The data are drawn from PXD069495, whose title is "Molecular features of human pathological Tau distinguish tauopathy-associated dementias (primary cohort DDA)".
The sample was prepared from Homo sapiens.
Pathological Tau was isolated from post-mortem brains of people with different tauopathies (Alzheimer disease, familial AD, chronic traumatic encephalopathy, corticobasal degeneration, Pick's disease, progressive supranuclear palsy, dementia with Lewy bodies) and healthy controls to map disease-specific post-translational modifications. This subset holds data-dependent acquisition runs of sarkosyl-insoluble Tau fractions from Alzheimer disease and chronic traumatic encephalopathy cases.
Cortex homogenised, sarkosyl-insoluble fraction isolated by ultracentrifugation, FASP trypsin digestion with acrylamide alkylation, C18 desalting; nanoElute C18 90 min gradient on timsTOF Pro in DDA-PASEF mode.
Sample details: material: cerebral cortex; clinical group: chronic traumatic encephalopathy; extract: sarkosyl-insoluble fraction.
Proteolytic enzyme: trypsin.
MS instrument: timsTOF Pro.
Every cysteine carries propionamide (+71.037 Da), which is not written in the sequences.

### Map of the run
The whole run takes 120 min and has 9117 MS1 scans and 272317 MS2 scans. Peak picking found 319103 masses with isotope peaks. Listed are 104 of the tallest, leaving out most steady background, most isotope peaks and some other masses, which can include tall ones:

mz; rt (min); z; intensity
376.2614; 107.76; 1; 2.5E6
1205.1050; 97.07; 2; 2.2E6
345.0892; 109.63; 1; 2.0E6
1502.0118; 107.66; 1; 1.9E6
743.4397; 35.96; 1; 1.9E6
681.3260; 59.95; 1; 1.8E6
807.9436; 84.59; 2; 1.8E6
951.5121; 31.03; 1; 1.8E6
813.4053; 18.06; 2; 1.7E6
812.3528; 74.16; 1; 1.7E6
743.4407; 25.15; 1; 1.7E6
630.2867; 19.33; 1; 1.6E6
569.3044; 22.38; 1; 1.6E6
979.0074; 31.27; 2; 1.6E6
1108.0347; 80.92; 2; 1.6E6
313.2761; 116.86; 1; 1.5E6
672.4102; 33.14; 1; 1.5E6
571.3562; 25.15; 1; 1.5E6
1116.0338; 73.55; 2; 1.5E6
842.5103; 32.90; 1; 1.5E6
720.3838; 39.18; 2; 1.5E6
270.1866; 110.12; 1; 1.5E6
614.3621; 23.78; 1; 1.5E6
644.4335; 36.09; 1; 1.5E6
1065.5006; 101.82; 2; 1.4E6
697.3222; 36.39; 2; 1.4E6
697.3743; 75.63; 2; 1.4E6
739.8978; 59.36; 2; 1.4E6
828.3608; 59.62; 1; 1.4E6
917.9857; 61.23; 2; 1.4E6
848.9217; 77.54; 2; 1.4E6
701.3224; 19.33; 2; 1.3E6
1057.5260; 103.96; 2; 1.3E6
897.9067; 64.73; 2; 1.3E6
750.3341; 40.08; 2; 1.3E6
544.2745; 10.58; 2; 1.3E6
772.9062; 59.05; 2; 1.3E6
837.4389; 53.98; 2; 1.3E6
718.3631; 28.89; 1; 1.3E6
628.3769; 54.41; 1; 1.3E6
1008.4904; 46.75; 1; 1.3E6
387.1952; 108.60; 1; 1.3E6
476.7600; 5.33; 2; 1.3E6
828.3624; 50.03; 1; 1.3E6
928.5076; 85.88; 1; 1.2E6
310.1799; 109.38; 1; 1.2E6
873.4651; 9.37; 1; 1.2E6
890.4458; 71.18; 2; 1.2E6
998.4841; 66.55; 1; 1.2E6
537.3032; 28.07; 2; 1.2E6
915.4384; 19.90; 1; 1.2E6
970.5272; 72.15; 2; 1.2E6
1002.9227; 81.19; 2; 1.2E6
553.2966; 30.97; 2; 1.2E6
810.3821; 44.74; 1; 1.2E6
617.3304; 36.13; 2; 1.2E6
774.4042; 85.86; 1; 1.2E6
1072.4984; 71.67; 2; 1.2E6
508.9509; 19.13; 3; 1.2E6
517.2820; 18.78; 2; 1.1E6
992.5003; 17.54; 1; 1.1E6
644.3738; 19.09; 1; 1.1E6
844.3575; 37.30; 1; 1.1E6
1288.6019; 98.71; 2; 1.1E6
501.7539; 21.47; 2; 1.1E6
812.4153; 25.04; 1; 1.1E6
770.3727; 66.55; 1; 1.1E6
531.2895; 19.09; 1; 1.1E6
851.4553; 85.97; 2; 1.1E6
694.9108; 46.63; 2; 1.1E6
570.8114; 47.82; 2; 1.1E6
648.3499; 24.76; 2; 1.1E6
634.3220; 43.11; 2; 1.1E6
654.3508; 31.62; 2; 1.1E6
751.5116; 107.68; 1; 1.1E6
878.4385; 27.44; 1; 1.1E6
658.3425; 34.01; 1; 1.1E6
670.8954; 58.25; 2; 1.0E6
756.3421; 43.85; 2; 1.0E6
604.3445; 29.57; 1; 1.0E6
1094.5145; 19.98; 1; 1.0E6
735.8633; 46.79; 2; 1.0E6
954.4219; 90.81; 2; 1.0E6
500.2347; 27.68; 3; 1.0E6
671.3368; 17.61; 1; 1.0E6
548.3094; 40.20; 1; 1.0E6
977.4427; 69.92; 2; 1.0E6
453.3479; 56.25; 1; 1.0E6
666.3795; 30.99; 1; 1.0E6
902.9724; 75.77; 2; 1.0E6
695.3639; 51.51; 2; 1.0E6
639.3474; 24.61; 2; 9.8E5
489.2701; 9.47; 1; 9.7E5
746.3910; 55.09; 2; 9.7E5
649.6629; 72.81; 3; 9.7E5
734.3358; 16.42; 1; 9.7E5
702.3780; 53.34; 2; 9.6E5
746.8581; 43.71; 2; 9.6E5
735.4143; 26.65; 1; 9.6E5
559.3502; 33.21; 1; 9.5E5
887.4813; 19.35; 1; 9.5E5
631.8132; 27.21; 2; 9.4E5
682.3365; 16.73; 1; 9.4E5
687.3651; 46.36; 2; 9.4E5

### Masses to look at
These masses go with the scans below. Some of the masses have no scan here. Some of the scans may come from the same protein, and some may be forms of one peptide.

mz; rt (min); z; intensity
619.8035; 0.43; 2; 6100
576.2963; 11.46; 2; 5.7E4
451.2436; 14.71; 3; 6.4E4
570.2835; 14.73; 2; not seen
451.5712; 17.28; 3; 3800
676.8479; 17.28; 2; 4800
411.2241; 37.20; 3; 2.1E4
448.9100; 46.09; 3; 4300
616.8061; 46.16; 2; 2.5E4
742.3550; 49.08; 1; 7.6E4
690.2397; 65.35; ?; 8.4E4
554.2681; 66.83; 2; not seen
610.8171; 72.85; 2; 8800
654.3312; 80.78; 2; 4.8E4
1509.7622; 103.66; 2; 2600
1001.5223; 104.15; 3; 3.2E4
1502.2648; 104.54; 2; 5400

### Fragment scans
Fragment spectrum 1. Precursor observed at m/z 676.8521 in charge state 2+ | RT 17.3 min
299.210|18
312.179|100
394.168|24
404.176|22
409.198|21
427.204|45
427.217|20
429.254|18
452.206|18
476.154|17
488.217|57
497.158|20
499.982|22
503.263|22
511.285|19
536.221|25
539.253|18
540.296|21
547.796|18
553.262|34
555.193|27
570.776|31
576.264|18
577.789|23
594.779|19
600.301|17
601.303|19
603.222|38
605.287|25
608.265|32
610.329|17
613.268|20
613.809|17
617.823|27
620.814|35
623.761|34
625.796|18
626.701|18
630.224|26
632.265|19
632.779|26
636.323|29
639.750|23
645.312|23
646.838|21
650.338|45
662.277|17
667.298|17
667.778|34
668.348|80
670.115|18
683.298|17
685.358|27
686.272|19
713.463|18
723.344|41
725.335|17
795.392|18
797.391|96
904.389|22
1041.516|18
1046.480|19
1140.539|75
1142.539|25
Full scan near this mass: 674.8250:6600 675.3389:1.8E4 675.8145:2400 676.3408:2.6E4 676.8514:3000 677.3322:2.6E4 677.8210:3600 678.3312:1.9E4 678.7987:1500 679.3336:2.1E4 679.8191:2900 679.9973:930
Putative IDs:
* IVNTQEQLN(+0.98)HR (confidence 0.99)
Source protein: Spectrin beta chain, non-erythrocytic 2 (SPTBN2, O15020)
Matched peaks:
312.18: y2
427.20: y3
540.30: y4
668.35: y5
797.39: y6
1140.54: y9
570.78: y9++
685.36: b6
1041.52: b9
409.20: y3-H2O
795.39: b7-H2O
299.21: a3

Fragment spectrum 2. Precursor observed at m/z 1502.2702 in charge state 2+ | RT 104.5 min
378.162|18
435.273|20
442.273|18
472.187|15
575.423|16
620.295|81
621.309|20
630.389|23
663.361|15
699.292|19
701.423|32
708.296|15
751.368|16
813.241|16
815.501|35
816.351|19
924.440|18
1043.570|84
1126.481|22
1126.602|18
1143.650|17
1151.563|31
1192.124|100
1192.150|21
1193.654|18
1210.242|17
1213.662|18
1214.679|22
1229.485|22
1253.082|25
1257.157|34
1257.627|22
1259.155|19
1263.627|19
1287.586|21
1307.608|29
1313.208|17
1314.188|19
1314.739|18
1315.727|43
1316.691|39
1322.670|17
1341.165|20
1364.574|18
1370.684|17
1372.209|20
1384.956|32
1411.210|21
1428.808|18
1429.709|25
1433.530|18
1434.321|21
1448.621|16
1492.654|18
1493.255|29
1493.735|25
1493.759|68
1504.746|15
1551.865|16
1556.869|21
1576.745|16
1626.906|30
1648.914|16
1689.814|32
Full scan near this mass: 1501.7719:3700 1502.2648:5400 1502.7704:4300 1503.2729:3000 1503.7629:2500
Putative IDs: unassigned

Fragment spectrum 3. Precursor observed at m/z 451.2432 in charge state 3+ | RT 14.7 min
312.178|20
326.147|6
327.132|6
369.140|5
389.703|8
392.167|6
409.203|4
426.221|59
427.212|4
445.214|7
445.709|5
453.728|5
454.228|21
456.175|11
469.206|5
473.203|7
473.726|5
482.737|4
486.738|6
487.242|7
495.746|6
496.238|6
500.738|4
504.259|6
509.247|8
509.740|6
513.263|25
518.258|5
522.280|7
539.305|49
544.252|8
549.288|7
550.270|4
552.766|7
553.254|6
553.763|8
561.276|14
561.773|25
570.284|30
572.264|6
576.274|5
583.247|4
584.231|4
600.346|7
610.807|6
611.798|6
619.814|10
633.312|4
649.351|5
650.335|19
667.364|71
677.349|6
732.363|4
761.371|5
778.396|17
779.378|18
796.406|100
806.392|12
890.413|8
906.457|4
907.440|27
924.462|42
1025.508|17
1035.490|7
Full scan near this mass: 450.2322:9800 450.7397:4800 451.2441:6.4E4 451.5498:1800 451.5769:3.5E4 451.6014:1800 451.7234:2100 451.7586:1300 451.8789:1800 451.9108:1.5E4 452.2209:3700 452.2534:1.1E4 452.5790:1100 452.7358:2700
Relative to scan 1, this peptide measures about 0.98 Da lighter. Shared peaks include that scan's y2. Moved by the same mass, divided by the ion's charge: scan 1's y3 to 426.22, y4 to 539.31, y5 to 667.36, y6 to 796.41, y9++ to 570.28.
Putative IDs:
* IVNTQEQLNHR (confidence 0.99)
Source protein: Spectrin beta chain, non-erythrocytic 2 (SPTBN2, O15020)
Matched peaks:
312.18: y2
426.22: y3
539.31: y4
667.36: y5
796.41: y6
924.46: y7
1025.51: y8
513.26: y8++
570.28: y9++
619.81: y10++
522.28: y4-NH3
650.34: y5-NH3
778.40: y6-H2O
779.38: y6-NH3
389.70: y6-H2O++
906.46: y7-H2O
907.44: y7-NH3
453.73: y7-H2O++
454.23: y7-NH3++
504.26: y8-H2O++
561.28: y9-H2O++
561.77: y9-NH3++
610.81: y10-H2O++

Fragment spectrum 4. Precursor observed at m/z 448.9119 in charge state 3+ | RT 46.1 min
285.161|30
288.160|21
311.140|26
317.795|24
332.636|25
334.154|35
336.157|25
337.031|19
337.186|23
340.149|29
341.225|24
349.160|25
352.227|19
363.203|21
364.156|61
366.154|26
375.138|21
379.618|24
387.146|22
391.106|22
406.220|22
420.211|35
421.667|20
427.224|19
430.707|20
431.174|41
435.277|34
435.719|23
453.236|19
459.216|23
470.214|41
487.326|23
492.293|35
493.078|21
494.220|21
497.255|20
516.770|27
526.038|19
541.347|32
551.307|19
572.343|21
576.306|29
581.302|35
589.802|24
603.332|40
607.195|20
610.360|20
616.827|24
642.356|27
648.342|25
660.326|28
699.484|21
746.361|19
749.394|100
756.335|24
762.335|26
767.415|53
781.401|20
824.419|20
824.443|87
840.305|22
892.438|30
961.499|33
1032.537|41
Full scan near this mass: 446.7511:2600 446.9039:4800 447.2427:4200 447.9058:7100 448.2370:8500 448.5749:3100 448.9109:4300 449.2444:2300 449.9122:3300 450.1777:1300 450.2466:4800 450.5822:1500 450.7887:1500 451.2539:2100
Putative IDs:
* LAQAHGFQGFLR (confidence 0.99)
Source protein: Spectrin beta chain, non-erythrocytic 2 (SPTBN2, O15020)
Matched peaks:
435.28: y3
492.29: y4
767.42: y6
824.44: y7
961.50: y8
1032.54: y9
516.77: y9++
427.22: b8++
603.33: y5-NH3
892.44: b9-H2O
470.21: internal HGFQ

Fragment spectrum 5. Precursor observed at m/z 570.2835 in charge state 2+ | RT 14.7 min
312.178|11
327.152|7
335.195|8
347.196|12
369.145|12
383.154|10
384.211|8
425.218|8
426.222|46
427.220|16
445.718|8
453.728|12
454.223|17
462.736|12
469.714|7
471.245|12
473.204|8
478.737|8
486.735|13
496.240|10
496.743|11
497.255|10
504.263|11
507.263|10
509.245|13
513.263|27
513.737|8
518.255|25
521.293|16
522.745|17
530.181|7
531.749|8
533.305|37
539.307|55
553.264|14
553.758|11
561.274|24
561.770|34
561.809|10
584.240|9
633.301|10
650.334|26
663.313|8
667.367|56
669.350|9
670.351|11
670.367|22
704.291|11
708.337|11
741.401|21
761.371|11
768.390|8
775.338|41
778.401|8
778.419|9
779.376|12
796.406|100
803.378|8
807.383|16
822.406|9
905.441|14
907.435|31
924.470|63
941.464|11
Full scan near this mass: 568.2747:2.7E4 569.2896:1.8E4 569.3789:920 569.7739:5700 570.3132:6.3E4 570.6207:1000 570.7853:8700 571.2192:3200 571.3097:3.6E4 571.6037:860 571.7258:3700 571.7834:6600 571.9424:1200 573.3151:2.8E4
Against scan 3, the neutral mass is about 212.16 Da lighter. The peaks in common include scan 3's y2, y3, y4, y5, y6, y7 and y8++.
Putative IDs:
* NTQEQLNHR (confidence 0.99)
Source protein: Spectrin beta chain, non-erythrocytic 2 (SPTBN2, O15020)
Matched peaks:
312.18: y2
426.22: y3
539.31: y4
667.37: y5
796.41: y6
924.47: y7
462.74: y7++
513.26: y8++
473.20: b4
521.29: y4-H2O
650.33: y5-NH3
778.40: y6-H2O
779.38: y6-NH3
907.44: y7-NH3
453.73: y7-H2O++
454.22: y7-NH3++
504.26: y8-H2O++
584.24: b5-NH3
561.27: precursor-H2O++
561.77: precursor-NH3++

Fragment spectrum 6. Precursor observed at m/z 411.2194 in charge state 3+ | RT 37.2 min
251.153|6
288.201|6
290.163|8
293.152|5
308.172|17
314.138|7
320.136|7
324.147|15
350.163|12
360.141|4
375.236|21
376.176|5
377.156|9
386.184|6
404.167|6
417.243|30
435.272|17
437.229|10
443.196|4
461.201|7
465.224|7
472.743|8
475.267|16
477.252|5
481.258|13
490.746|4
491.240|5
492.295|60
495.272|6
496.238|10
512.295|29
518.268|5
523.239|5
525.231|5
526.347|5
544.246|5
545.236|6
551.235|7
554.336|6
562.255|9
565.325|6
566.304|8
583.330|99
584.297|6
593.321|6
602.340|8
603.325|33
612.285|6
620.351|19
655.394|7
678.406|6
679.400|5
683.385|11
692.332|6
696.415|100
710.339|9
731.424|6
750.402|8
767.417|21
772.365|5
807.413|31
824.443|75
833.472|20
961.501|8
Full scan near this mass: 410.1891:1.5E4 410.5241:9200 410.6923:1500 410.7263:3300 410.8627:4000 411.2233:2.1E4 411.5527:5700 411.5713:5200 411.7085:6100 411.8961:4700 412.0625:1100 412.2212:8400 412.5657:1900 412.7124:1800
Against scan 4, this peptide measures about 113.08 Da lighter. The peaks in common include that scan's y3, y4, y6, y7 and y8.
Putative IDs:
* AQAHGFQGFLR (confidence 0.99)
Source protein: Spectrin beta chain, non-erythrocytic 2 (SPTBN2, O15020)
Matched peaks:
288.20: y2
435.27: y3
492.30: y4
620.35: y5
767.42: y6
824.44: y7
961.50: y8
481.26: y8++
465.22: b5
612.29: b6
475.27: y4-NH3
603.33: y5-NH3
750.40: y6-NH3
807.41: y7-NH3
472.74: y8-NH3++
437.23: a5
584.30: a6

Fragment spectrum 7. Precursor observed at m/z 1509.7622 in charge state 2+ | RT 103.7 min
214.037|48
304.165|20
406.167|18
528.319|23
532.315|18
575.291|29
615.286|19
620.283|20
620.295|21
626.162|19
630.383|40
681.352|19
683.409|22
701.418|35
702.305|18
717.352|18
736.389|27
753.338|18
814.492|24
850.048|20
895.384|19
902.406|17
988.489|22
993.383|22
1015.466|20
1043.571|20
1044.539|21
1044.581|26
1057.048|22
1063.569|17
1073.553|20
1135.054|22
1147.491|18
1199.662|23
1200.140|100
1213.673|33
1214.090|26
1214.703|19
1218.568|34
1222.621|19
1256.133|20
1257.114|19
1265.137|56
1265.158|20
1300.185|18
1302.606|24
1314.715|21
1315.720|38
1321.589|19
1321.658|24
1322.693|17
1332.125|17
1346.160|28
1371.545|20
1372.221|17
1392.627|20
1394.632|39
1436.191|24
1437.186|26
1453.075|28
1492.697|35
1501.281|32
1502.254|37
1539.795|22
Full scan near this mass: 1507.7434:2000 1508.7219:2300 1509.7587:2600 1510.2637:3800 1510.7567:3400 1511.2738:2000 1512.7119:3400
Putative IDs:
* FETLEPEM(+15.99)NTLAAQITAVNDIAEQLLK (confidence 0.90)
Source protein: Spectrin beta chain, non-erythrocytic 2 (SPTBN2, O15020)
Matched peaks:
630.38: y5
701.42: y6
814.49: y7
1043.57: y9
1213.67: y11
1314.72: y12
1200.14: y22++
620.30: b5
717.35: b6
1321.59: b11
1392.63: b12
683.41: y6-H2O
1256.13: y23-NH3++
1501.28: precursor-NH3++

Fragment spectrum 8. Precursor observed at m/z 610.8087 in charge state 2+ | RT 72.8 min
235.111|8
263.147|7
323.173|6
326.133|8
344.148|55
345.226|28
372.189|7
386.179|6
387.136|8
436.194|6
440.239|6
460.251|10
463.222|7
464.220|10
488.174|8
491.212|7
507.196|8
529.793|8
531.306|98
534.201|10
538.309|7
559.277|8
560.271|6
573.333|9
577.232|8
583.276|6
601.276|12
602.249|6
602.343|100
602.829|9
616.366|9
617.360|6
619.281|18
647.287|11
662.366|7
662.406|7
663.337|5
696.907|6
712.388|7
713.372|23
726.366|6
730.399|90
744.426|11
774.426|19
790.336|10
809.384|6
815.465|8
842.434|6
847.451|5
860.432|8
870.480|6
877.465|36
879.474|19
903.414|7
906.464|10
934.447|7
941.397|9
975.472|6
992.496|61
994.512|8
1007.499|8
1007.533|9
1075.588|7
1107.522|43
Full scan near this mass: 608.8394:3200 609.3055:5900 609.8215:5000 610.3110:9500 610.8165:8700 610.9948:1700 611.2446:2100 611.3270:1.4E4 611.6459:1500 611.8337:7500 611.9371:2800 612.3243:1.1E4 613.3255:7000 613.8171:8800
Putative IDs:
* LDDFQAWLGR (confidence 0.99)
Source protein: Spectrin beta chain, non-erythrocytic 2 (SPTBN2, O15020)
Matched peaks:
345.23: y3
531.31: y4
602.34: y5
730.40: y6
877.47: y7
992.50: y8
1107.52: y9
344.15: b3
491.21: b4
619.28: b5
713.37: y6-NH3
860.43: y7-NH3
975.47: y8-NH3
326.13: b3-H2O
602.25: b5-NH3
463.22: a4

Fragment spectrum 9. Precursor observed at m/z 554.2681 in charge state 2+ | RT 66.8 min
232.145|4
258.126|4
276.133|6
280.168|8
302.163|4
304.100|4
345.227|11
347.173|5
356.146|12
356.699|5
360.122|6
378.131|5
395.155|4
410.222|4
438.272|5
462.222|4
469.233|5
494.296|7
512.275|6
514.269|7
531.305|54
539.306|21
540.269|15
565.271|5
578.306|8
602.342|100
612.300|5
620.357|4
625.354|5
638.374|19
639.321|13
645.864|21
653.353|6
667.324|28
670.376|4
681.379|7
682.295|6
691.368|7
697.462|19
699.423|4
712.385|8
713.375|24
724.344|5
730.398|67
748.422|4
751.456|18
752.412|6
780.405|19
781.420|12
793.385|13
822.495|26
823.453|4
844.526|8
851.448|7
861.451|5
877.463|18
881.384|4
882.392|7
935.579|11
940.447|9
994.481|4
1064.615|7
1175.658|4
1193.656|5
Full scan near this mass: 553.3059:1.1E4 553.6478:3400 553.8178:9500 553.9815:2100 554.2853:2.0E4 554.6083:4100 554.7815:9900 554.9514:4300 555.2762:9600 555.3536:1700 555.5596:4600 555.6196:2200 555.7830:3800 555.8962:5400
Relative to scan 8, this peptide measures about 113.08 Da lighter. Recurring here: that scan's y3, y4, y5, y6 and y7. Moved by the same mass: that scan's b4 to 378.13 (b3 here).
Putative IDs:
* DDFQAWLGR (confidence 0.99)
Source protein: Spectrin beta chain, non-erythrocytic 2 (SPTBN2, O15020)
Matched peaks:
345.23: y3
531.31: y4
602.34: y5
730.40: y6
877.46: y7
378.13: b3
713.38: y6-NH3
360.12: b3-H2O
347.17: internal FQA

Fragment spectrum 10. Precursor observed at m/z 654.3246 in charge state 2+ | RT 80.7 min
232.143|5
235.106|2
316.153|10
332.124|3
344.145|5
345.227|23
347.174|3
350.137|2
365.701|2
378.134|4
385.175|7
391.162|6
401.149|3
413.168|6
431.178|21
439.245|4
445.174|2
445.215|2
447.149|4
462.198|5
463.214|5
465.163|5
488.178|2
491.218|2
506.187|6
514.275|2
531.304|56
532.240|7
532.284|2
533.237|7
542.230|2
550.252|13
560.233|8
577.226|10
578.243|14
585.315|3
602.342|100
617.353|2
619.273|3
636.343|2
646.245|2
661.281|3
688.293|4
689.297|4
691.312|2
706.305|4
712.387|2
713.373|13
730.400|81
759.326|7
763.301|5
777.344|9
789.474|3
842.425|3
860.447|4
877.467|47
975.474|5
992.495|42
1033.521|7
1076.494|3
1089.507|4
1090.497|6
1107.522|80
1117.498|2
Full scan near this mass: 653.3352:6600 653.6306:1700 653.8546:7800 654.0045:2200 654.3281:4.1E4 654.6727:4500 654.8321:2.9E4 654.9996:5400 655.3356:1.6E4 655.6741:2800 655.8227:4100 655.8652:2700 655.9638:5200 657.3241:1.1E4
Compared with scan 8, the neutral mass is about 87.03 Da heavier. The peaks in common include that scan's y3, y4, y5, y6, y7, y8 and y9. Moved by the same mass: scan 8's b3 to 431.18 (b4 here), b4 to 578.24 (b5 here), b5 to 706.31 (b6 here).
Putative IDs:
* SLDDFQAWLGR (confidence 0.99)
Source protein: Spectrin beta chain, non-erythrocytic 2 (SPTBN2, O15020)
Matched peaks:
232.14: y2
345.23: y3
531.30: y4
602.34: y5
730.40: y6
365.70: y6++
877.47: y7
439.25: y7++
992.50: y8
1107.52: y9
316.15: b3
431.18: b4
578.24: b5
706.31: b6
777.34: b7
1076.49: b9
514.28: y4-NH3
585.32: y5-NH3
713.37: y6-NH3
860.45: y7-NH3
975.47: y8-NH3
1089.51: y9-H2O
1090.50: y9-NH3
413.17: b4-H2O
560.23: b5-H2O
688.29: b6-H2O
759.33: b7-H2O
550.25: a5
344.15: internal LDD
347.17: internal FQA
391.16: internal DFQ
462.20: internal DFQA
491.22: internal LDDF
506.19: internal DDFQ

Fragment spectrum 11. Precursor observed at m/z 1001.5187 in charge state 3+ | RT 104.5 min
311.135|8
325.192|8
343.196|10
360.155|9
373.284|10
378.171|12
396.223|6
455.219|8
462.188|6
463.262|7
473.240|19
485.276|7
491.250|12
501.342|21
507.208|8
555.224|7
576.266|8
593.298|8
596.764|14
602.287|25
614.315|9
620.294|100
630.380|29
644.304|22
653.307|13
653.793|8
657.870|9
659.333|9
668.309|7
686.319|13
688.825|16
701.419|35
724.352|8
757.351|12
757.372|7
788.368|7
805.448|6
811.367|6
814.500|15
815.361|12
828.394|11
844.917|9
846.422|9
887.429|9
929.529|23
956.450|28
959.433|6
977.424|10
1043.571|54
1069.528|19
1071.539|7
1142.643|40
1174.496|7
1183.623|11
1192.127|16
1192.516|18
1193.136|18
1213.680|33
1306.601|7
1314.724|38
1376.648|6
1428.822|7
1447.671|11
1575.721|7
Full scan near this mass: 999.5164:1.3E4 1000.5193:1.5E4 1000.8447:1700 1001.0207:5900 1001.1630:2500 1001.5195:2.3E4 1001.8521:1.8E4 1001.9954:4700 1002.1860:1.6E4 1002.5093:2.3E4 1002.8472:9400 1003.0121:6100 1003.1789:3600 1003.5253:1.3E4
Compared with scan 7, the neutral mass is about 15.98 Da lighter. Recurring here: that scan's b5, y5, y6, y7, y9, y11 and y12. Moved by the same mass, divided by the ion's charge: scan 7's b12 to 1376.65, y22++ to 1192.13.
Putative IDs:
* FETLEPEMNTLAAQITAVNDIAEQLLK (confidence 0.99)
Source protein: Spectrin beta chain, non-erythrocytic 2 (SPTBN2, O15020)
Matched peaks:
373.28: y3
501.34: y4
630.38: y5
701.42: y6
814.50: y7
929.53: y8
1043.57: y9
1142.64: y10
1213.68: y11
1314.72: y12
657.87: y12++
1192.13: y22++
378.17: b3
491.25: b4
620.29: b5
977.42: b8
1192.52: b10
1376.65: b12
1447.67: b13
1575.72: b14
805.45: y15-NH3++
1183.62: y22-NH3++
360.16: b3-H2O
473.24: b4-H2O
602.29: b5-H2O
959.43: b8-H2O
1174.50: b10-H2O
343.20: internal QIT
686.32: internal PEMNTL

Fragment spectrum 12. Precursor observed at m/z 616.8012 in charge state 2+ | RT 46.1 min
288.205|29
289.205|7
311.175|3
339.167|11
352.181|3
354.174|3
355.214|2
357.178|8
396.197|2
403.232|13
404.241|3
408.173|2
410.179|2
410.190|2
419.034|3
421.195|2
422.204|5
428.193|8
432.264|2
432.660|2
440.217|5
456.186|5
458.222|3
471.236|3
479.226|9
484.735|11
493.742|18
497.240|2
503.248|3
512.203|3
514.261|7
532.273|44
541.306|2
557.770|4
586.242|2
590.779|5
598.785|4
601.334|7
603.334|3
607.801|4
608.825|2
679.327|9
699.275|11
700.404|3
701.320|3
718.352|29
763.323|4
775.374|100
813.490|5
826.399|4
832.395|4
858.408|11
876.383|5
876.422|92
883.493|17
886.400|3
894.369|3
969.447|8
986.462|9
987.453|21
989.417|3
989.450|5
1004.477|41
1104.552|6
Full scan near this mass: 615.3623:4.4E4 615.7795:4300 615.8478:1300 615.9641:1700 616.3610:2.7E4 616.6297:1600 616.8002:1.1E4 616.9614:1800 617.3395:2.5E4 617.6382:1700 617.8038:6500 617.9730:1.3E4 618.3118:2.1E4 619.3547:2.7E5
Putative IDs:
* EVQTGWEDLR (confidence 0.99)
Source protein: Spectrin beta chain, non-erythrocytic 2 (SPTBN2, O15020)
Matched peaks:
288.21: y2
403.23: y3
532.27: y4
718.35: y5
775.37: y6
876.42: y7
1004.48: y8
357.18: b3
458.22: b4
701.32: b6
514.26: y4-H2O
858.41: y7-H2O
986.46: y8-H2O
987.45: y8-NH3
493.74: y8-H2O++
339.17: b3-H2O
440.22: b4-H2O
497.24: b5-H2O
607.80: precursor-H2O++

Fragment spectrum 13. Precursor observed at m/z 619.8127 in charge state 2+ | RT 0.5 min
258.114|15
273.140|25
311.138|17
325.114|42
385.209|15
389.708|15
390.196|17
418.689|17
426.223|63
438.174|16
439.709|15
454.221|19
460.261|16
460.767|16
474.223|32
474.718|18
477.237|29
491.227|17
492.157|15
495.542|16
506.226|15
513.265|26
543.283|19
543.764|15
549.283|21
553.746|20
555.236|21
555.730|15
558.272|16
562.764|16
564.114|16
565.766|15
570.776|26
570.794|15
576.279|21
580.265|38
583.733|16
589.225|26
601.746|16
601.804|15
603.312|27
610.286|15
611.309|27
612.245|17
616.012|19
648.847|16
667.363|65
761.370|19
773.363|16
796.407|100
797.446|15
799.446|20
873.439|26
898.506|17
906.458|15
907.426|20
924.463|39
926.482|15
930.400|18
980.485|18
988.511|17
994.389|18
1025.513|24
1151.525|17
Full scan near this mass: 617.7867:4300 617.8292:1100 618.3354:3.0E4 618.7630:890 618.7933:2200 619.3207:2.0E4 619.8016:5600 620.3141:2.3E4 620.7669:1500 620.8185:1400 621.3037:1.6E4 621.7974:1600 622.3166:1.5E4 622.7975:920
Relative to scan 5, the neutral mass is about 99.06 Da heavier. The peaks in common include that scan's y3, y5, y6, y7 and y8++.
Putative IDs:
* VNTQEQLNHR (confidence 0.99)
Source protein: Spectrin beta chain, non-erythrocytic 2 (SPTBN2, O15020)
Matched peaks:
426.22: y3
667.36: y5
796.41: y6
924.46: y7
1025.51: y8
513.27: y8++
389.71: y6-H2O++
390.20: y6-NH3++
906.46: y7-H2O
907.43: y7-NH3
454.22: y7-NH3++
555.24: b5-NH3
611.31: precursor-NH3++

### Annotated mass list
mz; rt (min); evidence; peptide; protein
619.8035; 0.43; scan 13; VNTQEQLNHR; SPTBN2
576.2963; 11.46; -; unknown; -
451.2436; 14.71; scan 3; IVNTQEQLNHR; SPTBN2
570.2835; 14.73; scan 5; NTQEQLNHR; SPTBN2
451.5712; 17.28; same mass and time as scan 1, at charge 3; IVNTQEQLN(+0.98)HR; SPTBN2
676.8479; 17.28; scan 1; IVNTQEQLN(+0.98)HR; SPTBN2
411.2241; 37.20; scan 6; AQAHGFQGFLR; SPTBN2
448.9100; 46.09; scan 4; LAQAHGFQGFLR; SPTBN2
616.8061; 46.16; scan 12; EVQTGWEDLR; SPTBN2
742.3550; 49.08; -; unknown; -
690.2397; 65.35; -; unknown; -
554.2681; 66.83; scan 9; DDFQAWLGR; SPTBN2
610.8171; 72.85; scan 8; LDDFQAWLGR; SPTBN2
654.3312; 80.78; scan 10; SLDDFQAWLGR; SPTBN2
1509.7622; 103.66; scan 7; FETLEPEM(+15.99)NTLAAQITAVNDIAEQLLK; SPTBN2
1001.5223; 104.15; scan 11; FETLEPEMNTLAAQITAVNDIAEQLLK; SPTBN2
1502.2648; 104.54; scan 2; unknown; -

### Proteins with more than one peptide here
- Scans 1, 3, 4, 5, 6, 7, 8, 9, 10, 11, 12 and 13: 10 peptides of Spectrin beta chain, non-erythrocytic 2 (SPTBN2, O15020). These scans cover residues 894-920, 929-939, 1042-1051, 1073-1083 and 1168-1179 of its 2390 residues.